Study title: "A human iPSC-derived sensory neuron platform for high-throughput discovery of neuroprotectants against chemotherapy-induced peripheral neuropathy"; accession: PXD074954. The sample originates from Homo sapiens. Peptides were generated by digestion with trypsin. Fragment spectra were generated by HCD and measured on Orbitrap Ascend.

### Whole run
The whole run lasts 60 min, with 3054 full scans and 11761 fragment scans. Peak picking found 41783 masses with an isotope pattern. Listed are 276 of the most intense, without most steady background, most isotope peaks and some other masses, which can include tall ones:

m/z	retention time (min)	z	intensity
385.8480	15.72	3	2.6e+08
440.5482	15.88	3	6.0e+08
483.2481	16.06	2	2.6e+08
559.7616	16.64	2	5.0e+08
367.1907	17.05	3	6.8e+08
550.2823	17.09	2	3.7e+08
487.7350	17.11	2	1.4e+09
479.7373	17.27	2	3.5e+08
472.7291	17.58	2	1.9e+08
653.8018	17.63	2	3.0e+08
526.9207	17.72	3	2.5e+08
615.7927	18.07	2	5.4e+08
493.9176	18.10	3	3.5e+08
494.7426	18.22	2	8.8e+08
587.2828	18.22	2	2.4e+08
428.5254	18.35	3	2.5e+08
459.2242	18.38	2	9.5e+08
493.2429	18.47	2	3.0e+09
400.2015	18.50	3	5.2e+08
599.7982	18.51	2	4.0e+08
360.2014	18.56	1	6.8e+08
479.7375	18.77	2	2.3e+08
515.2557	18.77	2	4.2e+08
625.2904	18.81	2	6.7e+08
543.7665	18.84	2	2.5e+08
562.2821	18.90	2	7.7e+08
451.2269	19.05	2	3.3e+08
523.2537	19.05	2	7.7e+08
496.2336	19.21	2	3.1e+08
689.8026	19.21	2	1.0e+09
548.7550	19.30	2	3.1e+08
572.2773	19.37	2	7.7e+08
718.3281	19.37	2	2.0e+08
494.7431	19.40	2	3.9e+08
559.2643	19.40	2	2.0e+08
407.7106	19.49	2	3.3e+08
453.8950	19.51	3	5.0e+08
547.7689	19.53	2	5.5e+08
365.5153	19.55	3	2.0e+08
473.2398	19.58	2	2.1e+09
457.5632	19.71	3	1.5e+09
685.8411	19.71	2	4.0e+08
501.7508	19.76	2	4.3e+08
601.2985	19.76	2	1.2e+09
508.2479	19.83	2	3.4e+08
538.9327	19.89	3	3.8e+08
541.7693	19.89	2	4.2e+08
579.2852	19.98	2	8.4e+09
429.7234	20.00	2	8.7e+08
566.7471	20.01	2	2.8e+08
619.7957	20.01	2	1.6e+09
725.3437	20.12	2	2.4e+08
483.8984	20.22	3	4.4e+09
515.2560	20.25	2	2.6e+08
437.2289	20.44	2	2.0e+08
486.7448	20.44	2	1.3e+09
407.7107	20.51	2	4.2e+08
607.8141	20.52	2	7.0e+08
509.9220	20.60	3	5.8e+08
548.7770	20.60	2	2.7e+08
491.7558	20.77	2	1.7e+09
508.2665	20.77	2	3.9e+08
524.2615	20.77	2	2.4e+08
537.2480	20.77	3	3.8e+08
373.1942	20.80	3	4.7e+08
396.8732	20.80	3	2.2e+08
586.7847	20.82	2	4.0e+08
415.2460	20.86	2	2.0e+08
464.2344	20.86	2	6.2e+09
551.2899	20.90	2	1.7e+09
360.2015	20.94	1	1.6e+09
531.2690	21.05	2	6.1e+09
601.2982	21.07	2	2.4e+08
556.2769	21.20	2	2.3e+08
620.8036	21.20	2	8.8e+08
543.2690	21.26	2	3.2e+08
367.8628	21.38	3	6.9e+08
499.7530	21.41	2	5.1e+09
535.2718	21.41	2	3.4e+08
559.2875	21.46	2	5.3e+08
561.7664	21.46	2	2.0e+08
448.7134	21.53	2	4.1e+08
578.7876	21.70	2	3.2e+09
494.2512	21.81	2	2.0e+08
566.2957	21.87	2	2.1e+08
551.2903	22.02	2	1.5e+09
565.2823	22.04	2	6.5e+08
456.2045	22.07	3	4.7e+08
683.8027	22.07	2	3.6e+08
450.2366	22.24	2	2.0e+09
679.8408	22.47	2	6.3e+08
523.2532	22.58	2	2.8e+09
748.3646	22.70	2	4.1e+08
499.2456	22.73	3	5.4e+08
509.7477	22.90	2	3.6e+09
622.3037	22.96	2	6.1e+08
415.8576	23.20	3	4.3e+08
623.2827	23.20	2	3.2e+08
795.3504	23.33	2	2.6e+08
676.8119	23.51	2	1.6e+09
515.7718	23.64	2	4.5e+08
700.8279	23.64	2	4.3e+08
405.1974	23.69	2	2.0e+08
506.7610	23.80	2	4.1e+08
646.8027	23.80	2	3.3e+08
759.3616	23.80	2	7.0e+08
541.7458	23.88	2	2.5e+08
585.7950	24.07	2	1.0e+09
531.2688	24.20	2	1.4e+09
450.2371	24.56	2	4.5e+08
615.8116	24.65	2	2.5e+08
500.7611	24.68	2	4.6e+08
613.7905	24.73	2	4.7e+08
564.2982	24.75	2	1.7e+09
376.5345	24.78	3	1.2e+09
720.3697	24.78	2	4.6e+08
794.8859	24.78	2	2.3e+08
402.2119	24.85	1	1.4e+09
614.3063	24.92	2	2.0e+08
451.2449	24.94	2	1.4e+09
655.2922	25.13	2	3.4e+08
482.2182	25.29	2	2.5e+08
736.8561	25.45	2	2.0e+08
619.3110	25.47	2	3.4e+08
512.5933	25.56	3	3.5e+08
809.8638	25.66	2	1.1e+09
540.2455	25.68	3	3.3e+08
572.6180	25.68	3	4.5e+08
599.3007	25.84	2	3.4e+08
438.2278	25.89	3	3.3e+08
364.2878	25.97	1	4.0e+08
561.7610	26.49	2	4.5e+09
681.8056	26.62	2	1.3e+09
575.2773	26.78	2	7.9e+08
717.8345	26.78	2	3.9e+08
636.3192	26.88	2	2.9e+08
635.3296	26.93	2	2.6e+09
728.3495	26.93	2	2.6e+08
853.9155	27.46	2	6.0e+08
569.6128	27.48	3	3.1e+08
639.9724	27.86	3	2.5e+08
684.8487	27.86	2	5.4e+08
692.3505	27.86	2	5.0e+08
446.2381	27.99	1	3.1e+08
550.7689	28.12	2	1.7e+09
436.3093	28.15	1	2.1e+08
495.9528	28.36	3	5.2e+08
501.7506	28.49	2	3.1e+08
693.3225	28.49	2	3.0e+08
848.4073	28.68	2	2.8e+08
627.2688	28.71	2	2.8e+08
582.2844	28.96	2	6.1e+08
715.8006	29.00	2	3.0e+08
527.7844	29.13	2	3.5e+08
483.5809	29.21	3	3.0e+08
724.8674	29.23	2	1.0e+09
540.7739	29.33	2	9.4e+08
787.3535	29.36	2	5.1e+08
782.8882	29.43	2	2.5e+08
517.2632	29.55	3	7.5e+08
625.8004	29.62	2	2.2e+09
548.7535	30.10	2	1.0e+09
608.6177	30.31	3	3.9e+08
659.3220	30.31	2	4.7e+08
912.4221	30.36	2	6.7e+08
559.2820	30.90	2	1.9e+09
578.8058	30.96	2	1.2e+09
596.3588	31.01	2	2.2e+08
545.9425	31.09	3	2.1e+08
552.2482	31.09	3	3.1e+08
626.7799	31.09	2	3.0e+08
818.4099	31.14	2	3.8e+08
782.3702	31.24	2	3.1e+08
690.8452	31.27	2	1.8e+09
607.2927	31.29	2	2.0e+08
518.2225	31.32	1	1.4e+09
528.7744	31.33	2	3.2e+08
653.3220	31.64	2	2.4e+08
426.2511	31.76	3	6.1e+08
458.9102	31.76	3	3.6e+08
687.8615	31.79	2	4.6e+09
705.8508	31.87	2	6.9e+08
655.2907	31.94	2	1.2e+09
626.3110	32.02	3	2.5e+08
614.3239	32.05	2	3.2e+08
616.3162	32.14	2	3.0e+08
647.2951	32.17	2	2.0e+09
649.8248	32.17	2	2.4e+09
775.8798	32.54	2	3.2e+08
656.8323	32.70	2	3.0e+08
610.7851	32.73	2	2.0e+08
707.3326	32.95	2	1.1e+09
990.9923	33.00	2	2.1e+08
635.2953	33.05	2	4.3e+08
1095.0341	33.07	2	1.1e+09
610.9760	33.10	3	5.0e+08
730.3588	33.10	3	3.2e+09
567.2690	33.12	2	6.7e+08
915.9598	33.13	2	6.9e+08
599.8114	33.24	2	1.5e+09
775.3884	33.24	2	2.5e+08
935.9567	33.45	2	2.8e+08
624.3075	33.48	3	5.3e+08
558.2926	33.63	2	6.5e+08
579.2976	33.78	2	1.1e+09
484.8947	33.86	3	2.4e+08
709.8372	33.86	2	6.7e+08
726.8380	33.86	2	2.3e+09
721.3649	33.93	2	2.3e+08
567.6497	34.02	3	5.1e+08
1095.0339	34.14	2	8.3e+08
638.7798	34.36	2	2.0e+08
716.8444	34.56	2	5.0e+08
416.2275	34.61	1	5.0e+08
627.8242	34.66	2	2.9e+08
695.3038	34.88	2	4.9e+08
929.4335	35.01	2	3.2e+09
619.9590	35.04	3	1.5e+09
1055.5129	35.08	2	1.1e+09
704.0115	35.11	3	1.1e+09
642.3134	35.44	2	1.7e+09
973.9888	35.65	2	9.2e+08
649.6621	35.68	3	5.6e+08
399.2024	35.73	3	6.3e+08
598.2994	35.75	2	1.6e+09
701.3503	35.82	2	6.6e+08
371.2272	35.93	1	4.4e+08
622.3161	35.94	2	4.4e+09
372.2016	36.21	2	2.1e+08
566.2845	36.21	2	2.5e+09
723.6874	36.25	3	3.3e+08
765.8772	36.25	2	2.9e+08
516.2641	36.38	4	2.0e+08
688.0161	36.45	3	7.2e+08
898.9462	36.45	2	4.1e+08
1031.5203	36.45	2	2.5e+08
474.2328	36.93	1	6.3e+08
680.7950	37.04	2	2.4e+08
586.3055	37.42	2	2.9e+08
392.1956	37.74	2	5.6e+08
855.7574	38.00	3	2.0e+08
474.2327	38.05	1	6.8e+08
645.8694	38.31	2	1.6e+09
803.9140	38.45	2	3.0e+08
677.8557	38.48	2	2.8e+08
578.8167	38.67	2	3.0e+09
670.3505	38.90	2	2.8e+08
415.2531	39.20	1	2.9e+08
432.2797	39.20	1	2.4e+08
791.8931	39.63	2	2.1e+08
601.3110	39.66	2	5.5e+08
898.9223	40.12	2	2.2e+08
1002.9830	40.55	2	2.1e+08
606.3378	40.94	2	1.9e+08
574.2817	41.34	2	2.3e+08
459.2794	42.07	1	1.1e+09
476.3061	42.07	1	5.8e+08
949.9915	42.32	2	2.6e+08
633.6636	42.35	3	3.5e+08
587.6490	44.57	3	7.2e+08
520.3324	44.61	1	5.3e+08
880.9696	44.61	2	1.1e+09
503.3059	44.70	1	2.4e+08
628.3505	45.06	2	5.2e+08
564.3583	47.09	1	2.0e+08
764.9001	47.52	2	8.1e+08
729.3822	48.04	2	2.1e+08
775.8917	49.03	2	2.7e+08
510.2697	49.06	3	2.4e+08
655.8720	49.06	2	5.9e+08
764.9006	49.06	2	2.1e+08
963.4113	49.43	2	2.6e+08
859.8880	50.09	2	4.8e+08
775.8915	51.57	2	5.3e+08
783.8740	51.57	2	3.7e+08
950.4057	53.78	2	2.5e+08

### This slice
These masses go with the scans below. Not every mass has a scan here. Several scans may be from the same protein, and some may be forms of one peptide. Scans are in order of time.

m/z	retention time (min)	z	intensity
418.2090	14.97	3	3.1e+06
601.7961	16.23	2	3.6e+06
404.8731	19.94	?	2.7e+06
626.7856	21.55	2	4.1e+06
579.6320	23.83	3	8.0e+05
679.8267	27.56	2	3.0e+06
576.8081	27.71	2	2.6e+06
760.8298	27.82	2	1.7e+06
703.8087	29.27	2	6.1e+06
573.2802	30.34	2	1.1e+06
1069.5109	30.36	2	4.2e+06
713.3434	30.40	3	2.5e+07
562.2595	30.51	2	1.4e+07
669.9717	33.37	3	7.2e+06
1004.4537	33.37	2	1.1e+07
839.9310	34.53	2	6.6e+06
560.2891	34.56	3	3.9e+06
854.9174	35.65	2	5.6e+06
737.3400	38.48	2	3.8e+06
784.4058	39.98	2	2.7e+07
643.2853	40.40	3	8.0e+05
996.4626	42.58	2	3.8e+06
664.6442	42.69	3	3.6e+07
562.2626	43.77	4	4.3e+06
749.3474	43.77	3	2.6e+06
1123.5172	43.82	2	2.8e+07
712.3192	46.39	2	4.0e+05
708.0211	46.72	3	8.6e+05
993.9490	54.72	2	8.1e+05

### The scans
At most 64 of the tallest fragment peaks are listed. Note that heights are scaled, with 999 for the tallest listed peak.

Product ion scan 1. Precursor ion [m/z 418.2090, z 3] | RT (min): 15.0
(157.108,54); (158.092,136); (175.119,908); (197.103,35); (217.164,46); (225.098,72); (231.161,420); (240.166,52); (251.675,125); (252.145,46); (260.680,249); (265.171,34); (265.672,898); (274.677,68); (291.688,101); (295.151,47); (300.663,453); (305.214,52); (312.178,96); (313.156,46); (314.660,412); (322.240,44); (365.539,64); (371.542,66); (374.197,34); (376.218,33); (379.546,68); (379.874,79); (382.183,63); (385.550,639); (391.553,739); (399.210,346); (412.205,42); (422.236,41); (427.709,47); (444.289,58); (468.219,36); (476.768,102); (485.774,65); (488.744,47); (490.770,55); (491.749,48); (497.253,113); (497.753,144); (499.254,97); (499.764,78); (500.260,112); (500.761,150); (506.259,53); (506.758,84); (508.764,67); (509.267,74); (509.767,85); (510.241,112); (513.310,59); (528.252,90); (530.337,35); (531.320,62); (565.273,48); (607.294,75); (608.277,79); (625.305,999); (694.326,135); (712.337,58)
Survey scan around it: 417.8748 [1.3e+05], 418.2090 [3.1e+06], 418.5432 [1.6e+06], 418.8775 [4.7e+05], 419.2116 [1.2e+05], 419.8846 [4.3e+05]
Fragment annotation: y1-H2O = 157.11 | y1-NH3 = 158.09 | y1 = 175.12 | internal-SH-CO = 197.10 | internal-SH = 225.10 | b1²⁺ = 231.16 | b2-H3PO4²⁺ = 265.67 | y2-NH3 = 295.15 | intact tag = 305.21 | y2 = 312.18 | y5²⁺ = 313.16 | b2²⁺ = 314.66 | y3-NH3 = 382.18 | prec-H3PO4³⁺ = 385.55 | y3 = 399.21 | prec-H2O³⁺ = 412.21 | b5-H3PO4²⁺ = 422.24 | b4²⁺ = 427.71 | b6-H3PO4²⁺ = 490.77 | y4-H2O = 510.24 | y4 = 528.25 | b2-H3PO4 = 530.34 | y5-H2O = 607.29 | y5-NH3 = 608.28 | y5 = 625.31 | y6-H3PO4 = 694.33
Candidate sequences:
1. (+304.21)-RS(+79.97)PESHR, probability 0.99

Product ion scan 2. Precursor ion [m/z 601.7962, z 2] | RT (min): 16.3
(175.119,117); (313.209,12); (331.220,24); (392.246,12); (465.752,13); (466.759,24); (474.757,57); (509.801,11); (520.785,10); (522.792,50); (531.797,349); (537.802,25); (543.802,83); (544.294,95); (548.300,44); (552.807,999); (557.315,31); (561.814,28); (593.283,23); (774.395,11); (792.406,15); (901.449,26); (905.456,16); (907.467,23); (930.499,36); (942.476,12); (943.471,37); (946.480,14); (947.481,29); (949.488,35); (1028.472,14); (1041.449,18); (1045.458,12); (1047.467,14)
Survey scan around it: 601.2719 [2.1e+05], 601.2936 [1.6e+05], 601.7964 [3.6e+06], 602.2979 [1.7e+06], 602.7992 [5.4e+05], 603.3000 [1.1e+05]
Fragment annotation: y1 = 175.12 | y2-H2O = 313.21 | y2 = 331.22 | b1 = 392.25 | b6-H3PO4²⁺ = 465.75 | b3-H3PO4 = 548.30 | prec-H3PO4²⁺ = 552.81 | y4 = 557.32 | prec-NH3²⁺ = 593.28 | b5-H3PO4 = 774.40 | b6-H3PO4 = 930.50 | b6 = 1028.47
Candidate sequences:
1. (+304.21)-SSS(+79.97)PERR, probability 0.80
2. (+304.21)-SS(+79.97)SPERR, probability 0.15
These differ only in where the modification sits.

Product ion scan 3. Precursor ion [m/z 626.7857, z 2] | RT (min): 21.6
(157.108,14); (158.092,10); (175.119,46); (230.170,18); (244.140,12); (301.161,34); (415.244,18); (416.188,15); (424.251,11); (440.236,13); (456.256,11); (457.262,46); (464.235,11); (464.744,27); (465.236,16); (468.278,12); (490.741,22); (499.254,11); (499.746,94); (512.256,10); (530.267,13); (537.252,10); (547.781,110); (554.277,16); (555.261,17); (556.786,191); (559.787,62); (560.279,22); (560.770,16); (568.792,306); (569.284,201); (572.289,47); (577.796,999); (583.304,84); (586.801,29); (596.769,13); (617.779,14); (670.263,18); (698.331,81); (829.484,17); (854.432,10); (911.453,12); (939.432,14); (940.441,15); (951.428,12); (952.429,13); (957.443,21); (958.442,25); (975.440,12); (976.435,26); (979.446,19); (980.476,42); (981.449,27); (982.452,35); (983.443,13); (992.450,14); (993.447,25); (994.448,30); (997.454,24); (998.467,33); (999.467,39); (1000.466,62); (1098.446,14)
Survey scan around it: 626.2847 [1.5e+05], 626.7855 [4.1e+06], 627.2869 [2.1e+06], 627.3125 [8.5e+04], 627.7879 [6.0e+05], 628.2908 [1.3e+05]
Fragment annotation: y1-H2O = 157.11 | y1-NH3 = 158.09 | y1 = 175.12 | y2-H3PO4 = 244.14 | y3-H3PO4 = 301.16 | y4-H3PO4 = 457.26 | b1 = 468.28 | b6-H3PO4²⁺ = 490.74 | y5-H3PO4 = 572.29 | prec-H3PO4²⁺ = 577.80 | b2 = 583.30 | prec-H2O²⁺ = 617.78 | y5 = 670.26 | b3 = 698.33 | b4 = 854.43 | b5 = 911.45 | b6-H3PO4 = 980.48
Candidate sequences:
1. (+304.21)-YDDRGS(+79.97)R, probability 0.99

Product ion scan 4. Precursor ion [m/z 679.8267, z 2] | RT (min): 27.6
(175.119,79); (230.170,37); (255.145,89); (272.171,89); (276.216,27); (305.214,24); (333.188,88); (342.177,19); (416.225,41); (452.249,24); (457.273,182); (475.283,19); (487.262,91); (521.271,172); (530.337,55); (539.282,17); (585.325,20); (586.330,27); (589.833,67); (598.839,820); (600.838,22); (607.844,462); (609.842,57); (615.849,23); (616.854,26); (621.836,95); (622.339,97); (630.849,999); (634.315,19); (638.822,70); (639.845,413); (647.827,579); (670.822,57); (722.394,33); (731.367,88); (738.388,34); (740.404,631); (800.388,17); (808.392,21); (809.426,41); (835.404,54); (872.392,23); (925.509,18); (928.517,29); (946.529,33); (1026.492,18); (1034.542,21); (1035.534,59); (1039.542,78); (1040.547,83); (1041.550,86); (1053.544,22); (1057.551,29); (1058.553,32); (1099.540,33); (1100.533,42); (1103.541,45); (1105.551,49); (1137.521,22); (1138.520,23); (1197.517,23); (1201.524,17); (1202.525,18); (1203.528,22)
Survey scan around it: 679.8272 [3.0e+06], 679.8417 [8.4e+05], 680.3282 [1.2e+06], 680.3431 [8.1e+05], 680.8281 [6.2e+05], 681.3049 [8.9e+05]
Fragment annotation: y1 = 175.12 | y2-NH3 = 255.15 | y2 = 272.17 | intact tag = 305.21 | y3-NH3 = 342.18 | y4 = 416.23 | b1 = 452.25 | y5 = 487.26 | b2-H3PO4 = 521.27 | y6 = 586.33 | prec-CH4SO²⁺ = 647.83 | prec-H2O²⁺ = 670.82 | y8-H2O = 722.39 | y8 = 740.40 | b5-CH4SO = 808.39 | y9-H3PO4 = 809.43 | b5 = 872.39
Candidate sequences:
1. (+304.21)-M(+15.99)S(+79.97)PGVAGSPR, probability 0.99

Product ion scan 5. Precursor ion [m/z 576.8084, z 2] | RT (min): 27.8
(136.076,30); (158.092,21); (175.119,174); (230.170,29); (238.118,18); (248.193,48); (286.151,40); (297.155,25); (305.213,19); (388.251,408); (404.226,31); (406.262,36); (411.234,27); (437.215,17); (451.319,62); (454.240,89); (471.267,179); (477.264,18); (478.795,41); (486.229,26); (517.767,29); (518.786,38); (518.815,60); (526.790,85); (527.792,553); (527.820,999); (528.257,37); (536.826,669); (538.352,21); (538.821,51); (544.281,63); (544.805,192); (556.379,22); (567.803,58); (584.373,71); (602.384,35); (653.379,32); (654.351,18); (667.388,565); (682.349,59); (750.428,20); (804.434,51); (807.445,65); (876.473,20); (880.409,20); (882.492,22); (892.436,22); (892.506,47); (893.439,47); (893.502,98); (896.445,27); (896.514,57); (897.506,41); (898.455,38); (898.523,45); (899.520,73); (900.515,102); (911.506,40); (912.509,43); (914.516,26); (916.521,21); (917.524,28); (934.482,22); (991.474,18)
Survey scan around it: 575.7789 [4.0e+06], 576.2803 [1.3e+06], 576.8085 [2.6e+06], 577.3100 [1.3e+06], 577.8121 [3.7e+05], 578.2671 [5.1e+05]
Fragment annotation: nothing assigned
Candidate sequences: no peptide assigned

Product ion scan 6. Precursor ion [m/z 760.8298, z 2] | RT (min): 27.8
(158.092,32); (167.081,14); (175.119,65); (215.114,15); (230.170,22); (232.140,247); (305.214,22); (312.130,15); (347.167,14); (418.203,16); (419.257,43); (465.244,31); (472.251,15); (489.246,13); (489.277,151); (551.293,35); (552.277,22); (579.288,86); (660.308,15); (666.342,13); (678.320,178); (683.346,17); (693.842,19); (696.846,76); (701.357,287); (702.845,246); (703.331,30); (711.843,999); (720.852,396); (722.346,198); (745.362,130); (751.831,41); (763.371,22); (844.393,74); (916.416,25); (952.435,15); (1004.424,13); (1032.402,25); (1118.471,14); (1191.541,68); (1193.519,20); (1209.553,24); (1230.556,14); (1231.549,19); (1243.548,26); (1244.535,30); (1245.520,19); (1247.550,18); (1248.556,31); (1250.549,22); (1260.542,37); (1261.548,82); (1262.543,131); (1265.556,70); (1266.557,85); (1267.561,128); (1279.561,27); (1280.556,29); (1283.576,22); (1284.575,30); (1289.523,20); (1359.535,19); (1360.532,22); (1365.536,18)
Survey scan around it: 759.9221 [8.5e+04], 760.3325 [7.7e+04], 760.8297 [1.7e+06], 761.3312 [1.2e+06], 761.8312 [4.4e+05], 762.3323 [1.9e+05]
Fragment annotation: y1-NH3 = 158.09 | y1 = 175.12 | y2-NH3 = 215.11 | y2 = 232.14 | intact tag = 305.21 | y3 = 347.17 | y4 = 418.20 | b1 = 419.26 | a2 = 551.29 | b2 = 579.29 | y6-H2O = 660.31 | y6 = 678.32 | prec-H3PO4²⁺ = 711.84 | b4-H3PO4 = 745.36 | y8-H3PO4 = 844.39 | y9-H3PO4 = 1004.42 | b8-H3PO4 = 1191.54 | b9-H3PO4 = 1248.56 | b8 = 1289.52
Candidate sequences:
1. (+304.21)-NC(+57.02)PS(+79.97)PYADGR, probability 0.99

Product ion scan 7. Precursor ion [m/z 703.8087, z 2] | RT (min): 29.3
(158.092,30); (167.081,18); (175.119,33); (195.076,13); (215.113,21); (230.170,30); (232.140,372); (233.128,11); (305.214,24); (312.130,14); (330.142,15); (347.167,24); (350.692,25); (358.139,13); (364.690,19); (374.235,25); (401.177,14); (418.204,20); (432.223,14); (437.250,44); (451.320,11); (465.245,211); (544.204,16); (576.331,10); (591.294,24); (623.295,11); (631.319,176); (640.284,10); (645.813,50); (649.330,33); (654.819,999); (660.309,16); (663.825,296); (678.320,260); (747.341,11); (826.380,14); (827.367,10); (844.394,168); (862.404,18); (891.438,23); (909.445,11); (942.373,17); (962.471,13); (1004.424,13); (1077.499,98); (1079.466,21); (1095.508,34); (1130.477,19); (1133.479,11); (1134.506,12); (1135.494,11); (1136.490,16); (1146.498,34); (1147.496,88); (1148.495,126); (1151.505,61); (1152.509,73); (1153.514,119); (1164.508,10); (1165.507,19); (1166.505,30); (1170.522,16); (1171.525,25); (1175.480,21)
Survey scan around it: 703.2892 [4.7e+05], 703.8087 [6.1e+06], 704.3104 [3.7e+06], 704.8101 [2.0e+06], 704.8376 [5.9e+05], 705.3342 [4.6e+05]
Against scan 6, this peptide measures about 114.04 Da lighter. Recurring here: that scan's y1, y2, y3, y4 and y6. Moved by the same mass: that scan's b2 to 465.25 (b1 here), b8 to 1175.48 (b7 here).
Fragment annotation: y1-NH3 = 158.09 | y1 = 175.12 | y2-NH3 = 215.11 | y2 = 232.14 | intact tag = 305.21 | y3-NH3 = 330.14 | y3 = 347.17 | y4-NH3 = 401.18 | y4 = 418.20 | a1 = 437.25 | b1 = 465.25 | b3-H3PO4 = 631.32 | prec-H3PO4²⁺ = 654.82 | y6-H2O = 660.31 | y6 = 678.32 | y7-H3PO4 = 747.34 | y8-H3PO4 = 844.39 | b5-H3PO4 = 891.44 | y8 = 942.37 | b6-H3PO4 = 962.47 | b7-H3PO4 = 1077.50 | b7 = 1175.48
Candidate sequences:
1. (+304.21)-C(+57.02)PS(+79.97)PYADGR, probability 0.99

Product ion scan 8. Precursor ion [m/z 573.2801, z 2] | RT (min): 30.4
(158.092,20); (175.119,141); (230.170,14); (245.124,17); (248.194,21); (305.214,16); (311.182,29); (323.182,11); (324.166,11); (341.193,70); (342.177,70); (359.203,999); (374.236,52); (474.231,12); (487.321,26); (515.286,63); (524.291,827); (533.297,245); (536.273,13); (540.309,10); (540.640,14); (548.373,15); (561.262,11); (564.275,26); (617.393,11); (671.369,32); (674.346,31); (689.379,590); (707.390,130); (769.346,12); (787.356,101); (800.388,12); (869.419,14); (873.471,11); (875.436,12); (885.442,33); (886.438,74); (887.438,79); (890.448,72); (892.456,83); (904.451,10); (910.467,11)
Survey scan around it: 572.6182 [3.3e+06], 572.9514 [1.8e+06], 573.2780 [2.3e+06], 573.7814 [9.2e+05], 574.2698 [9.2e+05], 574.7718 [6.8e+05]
Fragment annotation: y1-NH3 = 158.09 | y1 = 175.12 | y2-NH3 = 245.12 | intact tag = 305.21 | y3-H2O = 341.19 | y3-NH3 = 342.18 | y3 = 359.20 | y4 = 474.23 | b2-H3PO4 = 487.32 | prec-H3PO4²⁺ = 524.29 | y5 = 561.26 | prec-H2O²⁺ = 564.28 | y6 = 674.35 | b4-H3PO4 = 689.38 | b4-H2O = 769.35 | b4 = 787.36
Candidate sequences:
1. (+304.21)-S(+79.97)LSDPSR, probability 0.99

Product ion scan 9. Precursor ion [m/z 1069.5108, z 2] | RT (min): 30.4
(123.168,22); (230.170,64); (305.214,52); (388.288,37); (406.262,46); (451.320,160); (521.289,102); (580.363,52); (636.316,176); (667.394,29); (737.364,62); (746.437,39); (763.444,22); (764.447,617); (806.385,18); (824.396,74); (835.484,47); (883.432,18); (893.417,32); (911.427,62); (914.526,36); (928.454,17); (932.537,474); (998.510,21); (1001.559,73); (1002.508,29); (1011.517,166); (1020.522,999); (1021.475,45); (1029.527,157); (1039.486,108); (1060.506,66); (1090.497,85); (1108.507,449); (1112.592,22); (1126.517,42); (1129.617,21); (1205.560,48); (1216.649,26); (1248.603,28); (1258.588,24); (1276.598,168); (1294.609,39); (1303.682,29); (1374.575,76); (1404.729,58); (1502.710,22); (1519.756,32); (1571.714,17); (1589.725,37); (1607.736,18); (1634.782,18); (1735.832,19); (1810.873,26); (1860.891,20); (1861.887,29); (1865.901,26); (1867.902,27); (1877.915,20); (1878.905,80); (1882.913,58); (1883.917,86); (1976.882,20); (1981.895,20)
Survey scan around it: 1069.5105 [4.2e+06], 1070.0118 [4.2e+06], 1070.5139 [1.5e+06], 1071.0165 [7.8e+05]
Fragment annotation: intact tag = 305.21 | b1 = 406.26 | y1 = 451.32 | b2 = 521.29 | y2 = 580.36 | b3 = 636.32 | y3 = 667.39 | b4 = 737.36 | y4-H2O = 746.44 | y4 = 764.45 | b5-H2O = 806.39 | b5 = 824.40 | y5 = 835.48 | a6 = 883.43 | b6-H2O = 893.42 | b6 = 911.43 | y6-H2O = 914.53 | y6 = 932.54 | y7-H3PO4 = 1001.56 | prec-H3PO4²⁺ = 1020.52 | b7-H2O = 1021.48 | b7 = 1039.49 | prec-H2O²⁺ = 1060.51 | b8-H3PO4 = 1108.51 | y8-H3PO4 = 1129.62 | b9-H3PO4 = 1205.56 | y9-H3PO4 = 1216.65 | b10-H3PO4 = 1276.60 | y10-H3PO4 = 1303.68 | b10 = 1374.58 | y11-H3PO4 = 1404.73 | y11 = 1502.71 | y12-H3PO4 = 1519.76 | b13-H3PO4 = 1589.73 | y13-H3PO4 = 1634.78
Candidate sequences:
1. (+304.21)-TDDTSSQS(+79.97)PAPSEK(+304.21), probability 0.99

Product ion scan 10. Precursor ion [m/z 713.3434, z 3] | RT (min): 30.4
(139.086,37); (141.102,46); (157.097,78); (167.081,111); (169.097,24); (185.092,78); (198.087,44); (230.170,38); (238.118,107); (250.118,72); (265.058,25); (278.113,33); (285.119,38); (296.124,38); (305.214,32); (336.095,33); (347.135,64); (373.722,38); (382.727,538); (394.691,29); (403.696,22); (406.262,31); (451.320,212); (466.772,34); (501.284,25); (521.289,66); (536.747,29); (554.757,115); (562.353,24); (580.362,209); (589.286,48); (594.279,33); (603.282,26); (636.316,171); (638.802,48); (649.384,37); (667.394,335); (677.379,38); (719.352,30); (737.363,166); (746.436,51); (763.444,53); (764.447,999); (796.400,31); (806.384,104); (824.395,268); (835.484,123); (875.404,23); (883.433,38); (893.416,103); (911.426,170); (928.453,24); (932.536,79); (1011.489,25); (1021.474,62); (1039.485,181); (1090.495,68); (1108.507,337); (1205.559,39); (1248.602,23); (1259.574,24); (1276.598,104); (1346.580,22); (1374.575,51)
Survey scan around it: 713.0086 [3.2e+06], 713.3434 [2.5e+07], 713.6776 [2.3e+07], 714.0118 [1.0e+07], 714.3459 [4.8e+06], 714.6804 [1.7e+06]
Same neutral mass as scan 9, at another charge and at about the same time. Recurring here: scan 9's b7, b10, y1, y2, y3, y4, y5 and y6.
Fragment annotation: internal-PA-CO = 141.10 | internal-PS-CO = 157.10 | internal-PS-H2O = 167.08 | internal-PA = 169.10 | internal-PS = 185.09 | internal-S(+79.97)P = 265.06 | intact tag = 305.21 | internal-S(+79.97)PA = 336.10 | y4-H2O²⁺ = 373.72 | y4²⁺ = 382.73 | b1 = 406.26 | y1 = 451.32 | y6²⁺ = 466.77 | y7-H3PO4²⁺ = 501.28 | b2 = 521.29 | y2-H2O = 562.35 | y2 = 580.36 | b3 = 636.32 | y3-H2O = 649.38 | y3 = 667.39 | b4-H2O = 719.35 | b4 = 737.36 | y4-H2O = 746.44 | y4 = 764.45 | a5 = 796.40 | b5-H2O = 806.38 | b5 = 824.40 | y5 = 835.48 | a6 = 883.43 | b6-H2O = 893.42 | b6 = 911.43 | y6 = 932.54 | a7 = 1011.49 | b7-H2O = 1021.47 | b7 = 1039.49 | b8-H3PO4 = 1108.51 | b9-H3PO4 = 1205.56 | b10-H3PO4 = 1276.60 | a10 = 1346.58 | b10 = 1374.58
Candidate sequences:
1. (+304.21)-TDDTSSQS(+79.97)PAPSEK(+304.21), probability 0.99

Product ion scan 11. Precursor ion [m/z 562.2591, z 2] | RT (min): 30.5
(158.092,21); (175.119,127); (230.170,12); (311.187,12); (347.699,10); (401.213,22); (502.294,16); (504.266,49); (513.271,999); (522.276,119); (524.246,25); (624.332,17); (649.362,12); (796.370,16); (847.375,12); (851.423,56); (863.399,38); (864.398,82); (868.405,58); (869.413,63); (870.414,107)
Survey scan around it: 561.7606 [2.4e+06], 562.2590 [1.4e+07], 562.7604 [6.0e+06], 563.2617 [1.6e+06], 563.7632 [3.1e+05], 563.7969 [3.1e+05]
Fragment annotation: y1-NH3 = 158.09 | y1 = 175.12 | b3-H3PO4 = 502.29 | prec-H3PO4²⁺ = 513.27 | y4 = 524.25 | b4-H3PO4 = 649.36 | b6-H3PO4 = 851.42
Candidate sequences:
1. (+304.21)-GAS(+79.97)FSDR, probability 0.85
2. anything else, probability 0.15

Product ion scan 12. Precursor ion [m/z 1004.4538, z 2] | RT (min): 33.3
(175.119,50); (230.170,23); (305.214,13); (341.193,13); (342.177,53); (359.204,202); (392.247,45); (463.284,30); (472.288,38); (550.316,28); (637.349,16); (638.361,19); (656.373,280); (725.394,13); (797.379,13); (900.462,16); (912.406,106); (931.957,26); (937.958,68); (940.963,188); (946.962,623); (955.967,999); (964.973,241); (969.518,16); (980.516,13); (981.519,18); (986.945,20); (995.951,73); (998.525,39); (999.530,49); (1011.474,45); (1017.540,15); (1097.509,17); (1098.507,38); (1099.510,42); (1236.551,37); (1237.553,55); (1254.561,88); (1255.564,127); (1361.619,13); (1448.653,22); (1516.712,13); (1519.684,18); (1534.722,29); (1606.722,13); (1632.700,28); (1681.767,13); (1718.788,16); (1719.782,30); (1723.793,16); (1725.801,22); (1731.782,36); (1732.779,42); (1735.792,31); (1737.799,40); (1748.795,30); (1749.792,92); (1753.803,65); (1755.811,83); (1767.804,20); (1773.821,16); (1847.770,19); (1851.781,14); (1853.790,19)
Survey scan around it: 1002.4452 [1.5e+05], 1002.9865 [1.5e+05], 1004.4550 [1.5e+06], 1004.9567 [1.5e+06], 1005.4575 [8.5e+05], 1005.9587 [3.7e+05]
Fragment annotation: y1 = 175.12 | intact tag = 305.21 | y3-H2O = 341.19 | y3-NH3 = 342.18 | y3 = 359.20 | b1 = 392.25 | b2 = 463.28 | y4 = 472.29 | b3 = 550.32 | b4 = 637.35 | y6-H2O = 638.36 | y6 = 656.37 | y7-H3PO4 = 725.39 | b5 = 797.38 | b6 = 912.41 | prec-NH3²⁺ = 995.95 | y10-H3PO4 = 998.53 | y10-H3PO4 13C = 999.53 | b7 = 1011.47 | b8 = 1098.51 | b8 13C = 1099.51 | b10-H3PO4 = 1254.56 | b10-H3PO4 13C = 1255.56
Candidate sequences:
1. (+304.21)-SASSC(+57.02)DVSSS(+79.97)PSLPSR, probability 0.95

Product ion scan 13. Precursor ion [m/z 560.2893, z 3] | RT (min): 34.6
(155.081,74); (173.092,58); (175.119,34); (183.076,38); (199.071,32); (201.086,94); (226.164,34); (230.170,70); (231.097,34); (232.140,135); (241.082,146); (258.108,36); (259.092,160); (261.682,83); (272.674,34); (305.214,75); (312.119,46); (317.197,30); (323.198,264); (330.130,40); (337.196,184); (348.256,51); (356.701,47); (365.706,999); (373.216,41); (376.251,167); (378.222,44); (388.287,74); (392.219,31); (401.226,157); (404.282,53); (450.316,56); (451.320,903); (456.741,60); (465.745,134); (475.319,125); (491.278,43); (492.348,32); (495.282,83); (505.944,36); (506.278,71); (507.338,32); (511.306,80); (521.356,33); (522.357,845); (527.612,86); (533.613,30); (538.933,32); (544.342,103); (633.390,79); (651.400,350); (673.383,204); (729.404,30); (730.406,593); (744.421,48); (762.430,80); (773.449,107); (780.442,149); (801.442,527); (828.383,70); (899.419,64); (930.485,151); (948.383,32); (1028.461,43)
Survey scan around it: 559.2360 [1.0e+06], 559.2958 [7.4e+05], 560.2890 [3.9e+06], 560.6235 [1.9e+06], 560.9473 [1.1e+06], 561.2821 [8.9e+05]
Fragment annotation: internal-AE-CO = 173.09 | internal-AE-H2O = 183.08 | internal-AE = 201.09 | y1²⁺ = 226.16 | internal-EE-CO = 231.10 | internal-EE-H2O = 241.08 | internal-EGA = 258.11 | internal-EE = 259.09 | y2²⁺ = 261.68 | intact tag = 305.21 | internal-AEE-H2O = 312.12 | y3-H2O²⁺ = 317.20 | internal-AEE = 330.13 | a1 = 348.26 | b1 = 376.25 | y1 = 451.32 | b2 = 475.32 | y2 = 522.36 | b3-H3PO4 = 544.34 | y3-H2O = 633.39 | y3 = 651.40 | b4-H3PO4 = 673.38 | b5-H3PO4 = 730.41 | y4-H2O = 762.43 | y4 = 780.44 | b6-H3PO4 = 801.44 | b5 = 828.38 | b6 = 899.42 | b7-H3PO4 = 930.49 | b7 = 1028.46
Candidate sequences:
1. (+304.21)-AVS(+79.97)EGAEEAK(+304.21), probability 0.99

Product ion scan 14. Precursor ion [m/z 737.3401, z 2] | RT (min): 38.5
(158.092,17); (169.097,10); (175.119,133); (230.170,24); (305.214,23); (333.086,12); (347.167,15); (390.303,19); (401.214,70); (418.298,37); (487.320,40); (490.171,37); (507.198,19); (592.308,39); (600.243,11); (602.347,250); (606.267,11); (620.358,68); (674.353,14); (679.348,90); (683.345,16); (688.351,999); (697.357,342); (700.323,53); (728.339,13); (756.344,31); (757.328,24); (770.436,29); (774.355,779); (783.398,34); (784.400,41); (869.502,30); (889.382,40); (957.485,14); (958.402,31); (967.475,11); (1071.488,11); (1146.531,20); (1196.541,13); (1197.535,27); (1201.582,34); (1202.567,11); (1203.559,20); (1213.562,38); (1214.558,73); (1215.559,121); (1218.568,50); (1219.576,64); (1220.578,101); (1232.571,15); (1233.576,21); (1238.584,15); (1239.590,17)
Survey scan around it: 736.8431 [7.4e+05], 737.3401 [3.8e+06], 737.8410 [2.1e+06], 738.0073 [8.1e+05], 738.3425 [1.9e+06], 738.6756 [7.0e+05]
Fragment annotation: y1-NH3 = 158.09 | internal-PA = 169.10 | y1 = 175.12 | intact tag = 305.21 | internal-C(+57.02)GD = 333.09 | y3 = 347.17 | a1 = 390.30 | b1 = 418.30 | b2-H3PO4 = 487.32 | y4-NH3 = 490.17 | y4 = 507.20 | internal-PAVC(+57.02)GD = 600.24 | b3-H3PO4 = 602.35 | y5 = 606.27 | prec-H3PO4²⁺ = 688.35 | b3 = 700.32 | prec-H2O²⁺ = 728.34 | y7-H2O = 756.34 | y7-NH3 = 757.33 | b5-H3PO4 = 770.44 | y7 = 774.36 | b6-H3PO4 = 869.50 | y8 = 889.38 | y9-H3PO4 = 958.40 | b6 = 967.48 | b9-H3PO4 = 1201.58
Candidate sequences:
1. (+304.21)-LS(+79.97)DPAVC(+57.02)GDR, probability 0.99

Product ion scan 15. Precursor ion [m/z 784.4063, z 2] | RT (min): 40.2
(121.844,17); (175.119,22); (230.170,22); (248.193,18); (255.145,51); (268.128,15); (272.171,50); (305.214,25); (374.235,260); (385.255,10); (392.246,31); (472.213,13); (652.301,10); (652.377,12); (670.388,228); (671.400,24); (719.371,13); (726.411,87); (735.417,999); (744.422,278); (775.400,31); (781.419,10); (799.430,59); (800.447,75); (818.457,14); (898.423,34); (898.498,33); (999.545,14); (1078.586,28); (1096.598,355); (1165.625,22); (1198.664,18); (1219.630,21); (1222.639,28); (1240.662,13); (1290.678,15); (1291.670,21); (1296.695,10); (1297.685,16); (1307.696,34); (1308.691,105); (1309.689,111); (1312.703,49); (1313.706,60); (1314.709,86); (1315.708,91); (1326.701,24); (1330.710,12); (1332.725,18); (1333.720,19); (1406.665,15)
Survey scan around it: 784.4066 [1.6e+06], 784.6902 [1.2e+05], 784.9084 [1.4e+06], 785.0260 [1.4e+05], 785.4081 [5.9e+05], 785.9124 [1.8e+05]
Fragment annotation: y1 = 175.12 | y2-NH3 = 255.15 | y2 = 272.17 | intact tag = 305.21 | y3 = 385.26 | b1 = 472.21 | b3-H2O = 652.30 | y6-H2O = 652.38 | y6 = 670.39 | b4-H3PO4 = 671.40 | prec-H3PO4²⁺ = 735.42 | prec-H2O²⁺ = 775.40 | y7-H2O = 781.42 | y7 = 799.43 | b5-H3PO4 = 800.45 | b5 = 898.42 | y8 = 898.50 | y9 = 999.55 | y10-H2O = 1078.59 | y10 = 1096.60 | b9-H3PO4 = 1198.66
Candidate sequences:
1. (+304.21)-S(+79.97)PTVEPSTLPR, probability 0.99

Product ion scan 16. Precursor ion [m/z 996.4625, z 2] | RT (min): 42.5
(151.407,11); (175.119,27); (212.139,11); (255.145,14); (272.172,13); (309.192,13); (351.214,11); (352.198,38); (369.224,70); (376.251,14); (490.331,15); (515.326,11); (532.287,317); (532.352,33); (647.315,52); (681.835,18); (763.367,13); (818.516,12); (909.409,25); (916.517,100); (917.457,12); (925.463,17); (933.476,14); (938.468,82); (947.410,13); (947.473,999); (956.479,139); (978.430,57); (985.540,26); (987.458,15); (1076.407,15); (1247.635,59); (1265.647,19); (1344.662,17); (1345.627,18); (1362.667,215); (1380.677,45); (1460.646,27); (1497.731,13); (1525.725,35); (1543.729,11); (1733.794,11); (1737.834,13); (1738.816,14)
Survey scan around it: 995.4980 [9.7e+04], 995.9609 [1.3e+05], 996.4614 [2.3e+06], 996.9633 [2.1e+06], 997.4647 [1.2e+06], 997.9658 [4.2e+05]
Fragment annotation: y1 = 175.12 | y2-NH3 = 255.15 | y2 = 272.17 | y3-H2O = 351.21 | y3-NH3 = 352.20 | y3 = 369.22 | b1 = 376.25 | b2-NH3 = 515.33 | y4 = 532.29 | b2 = 532.35 | y5 = 647.32 | b10-H3PO4²⁺ = 681.84 | b11-H3PO4²⁺ = 763.37 | y7 = 909.41 | b6 = 916.52 | prec-H3PO4²⁺ = 947.47 | y8-H3PO4 = 978.43 | b7-H3PO4 = 985.54 | prec-H2O²⁺ = 987.46 | y8 = 1076.41 | b9-H3PO4 = 1247.64 | b10-H3PO4 = 1362.67 | b10 = 1460.65 | b11-H3PO4 = 1525.73
Candidate sequences:
1. (+304.21)-ARPATDS(+79.97)FDDYPPR, probability 0.99

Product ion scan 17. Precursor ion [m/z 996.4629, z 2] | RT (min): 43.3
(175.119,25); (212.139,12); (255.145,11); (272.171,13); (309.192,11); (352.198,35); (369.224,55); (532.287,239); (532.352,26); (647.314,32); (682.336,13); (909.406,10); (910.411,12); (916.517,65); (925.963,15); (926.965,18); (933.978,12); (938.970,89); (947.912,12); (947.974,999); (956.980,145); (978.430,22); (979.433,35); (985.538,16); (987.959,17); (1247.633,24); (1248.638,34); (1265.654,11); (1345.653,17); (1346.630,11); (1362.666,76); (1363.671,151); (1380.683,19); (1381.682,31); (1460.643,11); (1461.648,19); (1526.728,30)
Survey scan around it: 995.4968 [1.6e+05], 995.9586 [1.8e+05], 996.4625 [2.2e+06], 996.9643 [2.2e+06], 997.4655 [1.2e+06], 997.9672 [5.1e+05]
The same precursor as scan 16. Shared peaks include scan 16's b6, b10, y1, y2, y3, y4, y5 and y7.
Fragment annotation: y1 = 175.12 | y2-NH3 = 255.15 | y2 = 272.17 | y3-NH3 = 352.20 | y3 = 369.22 | y4 = 532.29 | b2 = 532.35 | y5 = 647.31 | y7 = 909.41 | b6 = 916.52 | y8-H3PO4 = 978.43 | b7-H3PO4 = 985.54 | b9-H3PO4 = 1247.63 | b9-H3PO4 13C = 1248.64 | b10-H3PO4 = 1362.67 | b10 = 1460.64 | b10 13C = 1461.65
Candidate sequences:
1. (+304.21)-ARPATDS(+79.97)FDDYPPR, probability 0.99

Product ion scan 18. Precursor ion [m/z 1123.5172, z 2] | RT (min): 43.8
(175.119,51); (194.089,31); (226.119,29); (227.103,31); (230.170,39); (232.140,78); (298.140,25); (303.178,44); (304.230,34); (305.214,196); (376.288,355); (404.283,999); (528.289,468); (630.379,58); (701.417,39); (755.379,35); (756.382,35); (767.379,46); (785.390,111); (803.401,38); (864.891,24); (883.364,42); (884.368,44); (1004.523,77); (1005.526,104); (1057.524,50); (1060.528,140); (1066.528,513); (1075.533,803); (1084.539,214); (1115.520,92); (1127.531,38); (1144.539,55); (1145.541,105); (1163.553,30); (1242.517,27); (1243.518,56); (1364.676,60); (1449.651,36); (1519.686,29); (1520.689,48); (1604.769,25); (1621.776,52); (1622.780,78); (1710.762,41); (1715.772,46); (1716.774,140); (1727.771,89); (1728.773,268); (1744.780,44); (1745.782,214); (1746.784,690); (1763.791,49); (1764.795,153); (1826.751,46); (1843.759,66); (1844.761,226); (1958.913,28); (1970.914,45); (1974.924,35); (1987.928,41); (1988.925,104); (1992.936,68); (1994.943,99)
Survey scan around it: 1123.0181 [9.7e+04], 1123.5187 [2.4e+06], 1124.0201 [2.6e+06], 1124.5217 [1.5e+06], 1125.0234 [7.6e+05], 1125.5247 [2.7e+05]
Fragment annotation: y1 = 175.12 | y2 = 232.14 | internal-PEA = 298.14 | y3 = 303.18 | intact tag = 305.21 | a1 = 376.29 | b1 = 404.28 | y5 = 528.29 | b3 = 630.38 | b4 = 701.42 | y8-H3PO4 = 785.39 | y8 = 883.36 | y8 13C = 884.37 | b7 = 1004.52 | y11-H3PO4 = 1144.54 | y11 = 1242.52 | y17-H3PO4 = 1744.78
Candidate sequences:
1. (+304.21)-VPEASSEPFDTSS(+79.97)PQAGR, probability 0.80
2. (+304.21)-VPEASSEPFDT(+79.97)SSPQAGR, probability 0.10
3. (+304.21)-VPEASSEPFDTS(+79.97)SPQAGR, probability 0.05
These differ only in where the modification sits.

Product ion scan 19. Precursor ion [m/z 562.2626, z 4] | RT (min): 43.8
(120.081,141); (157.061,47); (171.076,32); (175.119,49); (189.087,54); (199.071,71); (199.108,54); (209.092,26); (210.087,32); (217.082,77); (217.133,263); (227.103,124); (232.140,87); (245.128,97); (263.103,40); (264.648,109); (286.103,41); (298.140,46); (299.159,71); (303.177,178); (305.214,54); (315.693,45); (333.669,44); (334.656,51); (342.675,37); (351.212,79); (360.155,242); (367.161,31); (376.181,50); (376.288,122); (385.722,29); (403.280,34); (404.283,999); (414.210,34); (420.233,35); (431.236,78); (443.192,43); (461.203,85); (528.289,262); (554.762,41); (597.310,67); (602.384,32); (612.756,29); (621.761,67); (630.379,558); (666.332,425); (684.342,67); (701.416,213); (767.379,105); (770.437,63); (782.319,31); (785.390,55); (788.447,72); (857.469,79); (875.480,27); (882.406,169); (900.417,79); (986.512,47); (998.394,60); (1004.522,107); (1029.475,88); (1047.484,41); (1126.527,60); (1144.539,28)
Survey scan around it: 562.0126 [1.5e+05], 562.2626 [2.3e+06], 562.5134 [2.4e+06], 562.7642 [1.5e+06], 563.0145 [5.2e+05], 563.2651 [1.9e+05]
Fragment annotation: immonium F = 120.08 | internal-TS-H2O = 171.08 | y1 = 175.12 | internal-TS = 189.09 | internal-SE-H2O = 199.07 | internal-PE-CO = 199.11 | internal-PE-H2O = 209.09 | internal-SE = 217.08 | internal-PF-CO = 217.13 | internal-PE = 227.10 | y2 = 232.14 | internal-PF = 245.13 | internal-FD = 263.10 | y5²⁺ = 264.65 | internal-PEA = 298.14 | y6-H3PO4²⁺ = 299.16 | y3 = 303.18 | intact tag = 305.21 | y7-H3PO4²⁺ = 342.68 | internal-PFD = 360.16 | a1 = 376.29 | b1 = 404.28 | y4-NH3 = 414.21 | y4 = 431.24 | internal-SEPF = 461.20 | y5 = 528.29 | y6-H3PO4 = 597.31 | a3 = 602.38 | y11-H2O²⁺ = 612.76 | y11²⁺ = 621.76 | b3 = 630.38 | y7-H3PO4 = 684.34 | b4 = 701.42 | b5-H2O = 770.44 | y7 = 782.32 | y8-H3PO4 = 785.39 | b5 = 788.45 | b6-H2O = 857.47 | b6 = 875.48 | y9-H3PO4 = 900.42 | b7-H2O = 986.51 | y9 = 998.39 | b7 = 1004.52 | y10-H3PO4 = 1047.48 | y11-H3PO4 = 1144.54
Candidate sequences:
1. (+304.21)-VPEASSEPFDTSS(+79.97)PQAGR, probability 0.99

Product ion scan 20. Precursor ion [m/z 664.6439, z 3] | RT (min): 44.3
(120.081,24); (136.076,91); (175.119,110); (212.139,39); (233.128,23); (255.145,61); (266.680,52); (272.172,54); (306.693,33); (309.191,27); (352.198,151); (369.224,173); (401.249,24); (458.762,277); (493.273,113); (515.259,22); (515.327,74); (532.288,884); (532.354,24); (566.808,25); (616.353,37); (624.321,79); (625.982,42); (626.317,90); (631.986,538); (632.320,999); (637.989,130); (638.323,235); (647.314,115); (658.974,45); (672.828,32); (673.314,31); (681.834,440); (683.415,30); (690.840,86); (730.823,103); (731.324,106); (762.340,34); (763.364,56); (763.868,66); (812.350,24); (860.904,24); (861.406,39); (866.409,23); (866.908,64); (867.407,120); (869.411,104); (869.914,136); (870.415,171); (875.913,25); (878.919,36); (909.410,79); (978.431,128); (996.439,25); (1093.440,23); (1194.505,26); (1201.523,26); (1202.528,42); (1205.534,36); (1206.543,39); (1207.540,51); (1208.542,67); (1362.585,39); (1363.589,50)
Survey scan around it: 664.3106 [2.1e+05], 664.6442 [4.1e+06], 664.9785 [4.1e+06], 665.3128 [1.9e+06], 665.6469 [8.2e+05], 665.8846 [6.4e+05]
The same neutral mass as scan 16, in a different charge state, but 2 min later. Recurring here: scan 16's b2, y1, y2, y3, y4, y5 and y7.
Fragment annotation: immonium F = 120.08 | immonium Y = 136.08 | y1 = 175.12 | y2-NH3 = 255.15 | b2²⁺ = 266.68 | y2 = 272.17 | b3-NH3²⁺ = 306.69 | y3-NH3 = 352.20 | y3 = 369.22 | b5²⁺ = 401.25 | b6²⁺ = 458.76 | b7-H3PO4²⁺ = 493.27 | y4-NH3 = 515.26 | b2-NH3 = 515.33 | y4 = 532.29 | b2 = 532.35 | b8-H3PO4²⁺ = 566.81 | b9-H3PO4²⁺ = 624.32 | prec-H3PO4³⁺ = 631.99 | prec-H3PO4³⁺ 13C = 632.32 | y5 = 647.31 | prec-NH3³⁺ = 658.97 | b9²⁺ = 673.31 | b10-H3PO4²⁺ = 681.83 | b4-NH3 = 683.42 | b10²⁺ = 730.82 | b10²⁺ 13C = 731.32 | y6 = 762.34 | b11-H3PO4²⁺ = 763.36 | b11-H3PO4²⁺ 13C = 763.87 | b11²⁺ = 812.35 | y7 = 909.41 | y8-H3PO4 = 978.43 | y10-H3PO4 = 1194.51 | y12-H3PO4 = 1362.59 | y12-H3PO4 13C = 1363.59
Candidate sequences:
1. (+304.21)-ARPATDS(+79.97)FDDYPPR, probability 0.99

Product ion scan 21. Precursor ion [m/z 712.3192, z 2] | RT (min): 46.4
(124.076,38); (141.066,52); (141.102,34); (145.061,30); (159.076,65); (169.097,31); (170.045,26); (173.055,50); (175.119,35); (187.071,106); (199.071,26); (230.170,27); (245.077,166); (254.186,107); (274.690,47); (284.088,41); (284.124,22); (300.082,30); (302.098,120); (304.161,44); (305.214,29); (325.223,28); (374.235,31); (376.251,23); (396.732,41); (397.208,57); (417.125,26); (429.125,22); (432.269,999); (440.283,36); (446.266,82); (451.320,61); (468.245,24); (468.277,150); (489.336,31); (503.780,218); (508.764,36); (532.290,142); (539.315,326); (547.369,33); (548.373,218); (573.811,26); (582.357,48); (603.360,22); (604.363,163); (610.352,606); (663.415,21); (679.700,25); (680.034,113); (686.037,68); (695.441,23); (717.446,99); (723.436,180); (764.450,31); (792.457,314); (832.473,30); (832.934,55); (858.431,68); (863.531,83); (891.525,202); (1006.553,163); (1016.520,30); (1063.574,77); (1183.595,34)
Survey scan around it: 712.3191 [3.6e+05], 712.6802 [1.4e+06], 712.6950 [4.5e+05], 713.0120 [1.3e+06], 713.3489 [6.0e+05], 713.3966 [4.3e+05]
Fragment annotation: y2-H2O = 245.08 | y3-H2O = 302.10 | intact tag = 305.21 | y4-H2O = 417.13 | a1 = 440.28 | b1 = 468.28 | b2 = 539.32 | a3 = 582.36 | b3 = 610.35 | a4 = 695.44 | b4 = 723.44 | b5-H3PO4 = 792.46 | b6-H3PO4 = 891.53 | b7-H3PO4 = 1006.55 | b8-H3PO4 = 1063.57
Candidate sequences:
1. (+304.21)-YAALS(+79.97)VDGED, probability 0.99

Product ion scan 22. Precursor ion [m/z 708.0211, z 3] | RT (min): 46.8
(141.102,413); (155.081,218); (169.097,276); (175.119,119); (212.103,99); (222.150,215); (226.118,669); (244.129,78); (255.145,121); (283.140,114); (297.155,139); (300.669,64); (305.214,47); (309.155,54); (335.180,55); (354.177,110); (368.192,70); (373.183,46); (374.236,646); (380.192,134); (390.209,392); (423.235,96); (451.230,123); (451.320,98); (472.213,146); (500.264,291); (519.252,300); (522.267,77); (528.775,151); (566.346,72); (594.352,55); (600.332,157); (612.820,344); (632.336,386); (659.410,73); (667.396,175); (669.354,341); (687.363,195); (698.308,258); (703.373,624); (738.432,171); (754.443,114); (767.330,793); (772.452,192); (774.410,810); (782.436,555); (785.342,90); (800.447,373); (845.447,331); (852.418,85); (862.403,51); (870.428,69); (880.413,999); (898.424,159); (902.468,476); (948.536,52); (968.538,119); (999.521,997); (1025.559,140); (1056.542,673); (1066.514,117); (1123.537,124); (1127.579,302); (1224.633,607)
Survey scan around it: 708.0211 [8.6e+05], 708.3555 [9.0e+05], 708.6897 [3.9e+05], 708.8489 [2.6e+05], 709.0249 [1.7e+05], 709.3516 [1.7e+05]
Fragment annotation: internal-PA-CO = 141.10 | internal-GP = 155.08 | internal-PA = 169.10 | y1 = 175.12 | internal-GPG = 212.10 | internal-PAG = 226.12 | internal-AGPG = 283.14 | internal-PGAA = 297.16 | intact tag = 305.21 | internal-PGAAA = 368.19 | y4-NH3 = 373.18 | internal-PAGPG = 380.19 | y4 = 390.21 | internal-PAGPGA = 451.23 | b1 = 472.21 | y11²⁺ = 500.26 | y5 = 519.25 | y12²⁺ = 528.78 | b3-H3PO4 = 600.33 | y14²⁺ = 612.82 | y6 = 632.34 | b4-H3PO4 = 687.36 | b3 = 698.31 | y7 = 703.37 | b4-H2O = 767.33 | y8 = 774.41 | b4 = 785.34 | b5-H3PO4 = 800.45 | y9 = 845.45 | a5 = 870.43 | b5-H2O = 880.41 | b5 = 898.42 | y10 = 902.47 | b7-H3PO4 = 968.54 | y11 = 999.52 | b8-H3PO4 = 1025.56 | y12 = 1056.54 | b7 = 1066.51 | b8 = 1123.54 | y13 = 1127.58 | y14 = 1224.63
Candidate sequences:
1. (+304.21)-S(+79.97)PESLPAGPGAAALEGGTR, probability 0.99

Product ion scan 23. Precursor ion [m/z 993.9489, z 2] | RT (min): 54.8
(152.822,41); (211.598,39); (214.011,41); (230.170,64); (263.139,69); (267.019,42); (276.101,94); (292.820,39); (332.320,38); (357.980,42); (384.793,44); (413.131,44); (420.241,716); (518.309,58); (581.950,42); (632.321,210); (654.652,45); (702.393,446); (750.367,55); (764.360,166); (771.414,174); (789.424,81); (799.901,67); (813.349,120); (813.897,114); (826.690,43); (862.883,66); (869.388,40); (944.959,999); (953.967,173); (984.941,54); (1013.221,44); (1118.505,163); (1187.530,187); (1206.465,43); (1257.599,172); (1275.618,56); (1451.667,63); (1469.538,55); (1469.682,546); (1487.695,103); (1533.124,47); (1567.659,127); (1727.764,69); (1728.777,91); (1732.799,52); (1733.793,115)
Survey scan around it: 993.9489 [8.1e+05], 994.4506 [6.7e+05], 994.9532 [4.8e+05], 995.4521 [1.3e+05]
Fragment annotation: y2 = 263.14 | b1 = 420.24 | y4 = 518.31 | b3 = 632.32 | y6 = 702.39 | b11-H3PO4²⁺ = 764.36 | y7-H3PO4 = 771.41 | b11²⁺ = 813.35 | b12-H3PO4²⁺ = 813.90 | b12²⁺ = 862.88 | y7 = 869.39 | prec-H3PO4²⁺ = 944.96 | prec-H2O²⁺ = 984.94 | b7 = 1118.51 | b8-H3PO4 = 1187.53 | y11-H3PO4 = 1257.60 | y13-H3PO4 = 1469.68 | y13 = 1567.66
Candidate sequences:
1. (+304.21)-DPDANWDS(+79.97)PSRVPF, probability 0.99

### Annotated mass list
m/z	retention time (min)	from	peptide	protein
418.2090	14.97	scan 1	(+304.21)-RS(+79.97)PESHR	GLCCI1
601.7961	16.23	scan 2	(+304.21)-SSS(+79.97)PERR (site uncertain)	GLCCI1
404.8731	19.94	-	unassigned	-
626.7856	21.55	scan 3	(+304.21)-YDDRGS(+79.97)R	EIF4B
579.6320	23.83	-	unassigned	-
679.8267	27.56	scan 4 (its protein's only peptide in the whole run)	(+304.21)-M(+15.99)S(+79.97)PGVAGSPR	NCOA2 (rests on one peptide)
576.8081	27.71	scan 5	unassigned	-
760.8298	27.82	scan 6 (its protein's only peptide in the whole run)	(+304.21)-NC(+57.02)PS(+79.97)PYADGR	CELSR2 (rests on one peptide)
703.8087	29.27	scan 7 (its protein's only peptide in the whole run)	(+304.21)-C(+57.02)PS(+79.97)PYADGR	CELSR2 (rests on one peptide)
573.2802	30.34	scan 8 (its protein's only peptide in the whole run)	(+304.21)-S(+79.97)LSDPSR	ARHGEF17 (rests on one peptide)
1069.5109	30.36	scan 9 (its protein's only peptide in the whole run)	(+304.21)-TDDTSSQS(+79.97)PAPSEK(+304.21)	SKI (rests on one peptide)
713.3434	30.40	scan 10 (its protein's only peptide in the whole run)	(+304.21)-TDDTSSQS(+79.97)PAPSEK(+304.21)	SKI (rests on one peptide)
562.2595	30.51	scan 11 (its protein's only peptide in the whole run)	(+304.21)-GAS(+79.97)FSDR	STOX1 (rests on one peptide)
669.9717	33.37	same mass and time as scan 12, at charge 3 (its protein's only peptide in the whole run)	(+304.21)-SASSC(+57.02)DVSSS(+79.97)PSLPSR	DEPDC5 (rests on one peptide)
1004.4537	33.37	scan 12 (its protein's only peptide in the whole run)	(+304.21)-SASSC(+57.02)DVSSS(+79.97)PSLPSR	DEPDC5 (rests on one peptide)
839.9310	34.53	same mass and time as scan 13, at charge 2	(+304.21)-AVS(+79.97)EGAEEAK(+304.21)	KIAA1671
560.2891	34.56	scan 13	(+304.21)-AVS(+79.97)EGAEEAK(+304.21)	KIAA1671
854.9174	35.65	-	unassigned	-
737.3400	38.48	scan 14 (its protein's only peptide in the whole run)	(+304.21)-LS(+79.97)DPAVC(+57.02)GDR	SNPH (rests on one peptide)
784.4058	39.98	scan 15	(+304.21)-S(+79.97)PTVEPSTLPR	KIAA1671
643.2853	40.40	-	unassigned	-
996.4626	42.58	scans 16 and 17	(+304.21)-ARPATDS(+79.97)FDDYPPR	EIF4B
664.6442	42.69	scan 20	(+304.21)-ARPATDS(+79.97)FDDYPPR	EIF4B
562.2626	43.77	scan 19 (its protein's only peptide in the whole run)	(+304.21)-VPEASSEPFDTSS(+79.97)PQAGR	ZHX3 (rests on one peptide)
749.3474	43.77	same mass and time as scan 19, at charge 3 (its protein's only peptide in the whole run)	(+304.21)-VPEASSEPFDTSS(+79.97)PQAGR	ZHX3 (rests on one peptide)
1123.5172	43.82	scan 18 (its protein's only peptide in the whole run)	(+304.21)-VPEASSEPFDTSS(+79.97)PQAGR (site uncertain)	ZHX3 (rests on one peptide)
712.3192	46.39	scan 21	(+304.21)-YAALS(+79.97)VDGED	EIF4B
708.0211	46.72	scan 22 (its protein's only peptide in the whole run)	(+304.21)-S(+79.97)PESLPAGPGAAALEGGTR	CYS1 (rests on one peptide)
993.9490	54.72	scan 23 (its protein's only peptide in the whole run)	(+304.21)-DPDANWDS(+79.97)PSRVPF	AFF4 (rests on one peptide)

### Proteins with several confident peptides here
- Scans 1 and 2: 2 peptides of Glucocorticoid-induced transcript 1 protein (GLCCI1, Q86VQ1). These scans cover residues 130-136 and 138-144 of its 547 residues.
- Scans 3, 16, 17, 20 and 21: 3 peptides of Eukaryotic translation initiation factor 4B (EIF4B, P23588). These scans cover residues 201-214, 258-264 and 593-602 of its 611 residues.
- Scans 6 and 7: 2 peptides of Cadherin EGF LAG seven-pass G-type receptor 2 (CELSR2, Q9HCU4). These scans cover residues 2645-2654 of its 2923 residues.
- Scans 13 and 15: 2 peptides of Uncharacterized protein KIAA1671 (KIAA1671, Q9BY89). These scans cover residues 159-168 and 1224-1234 of its 1806 residues.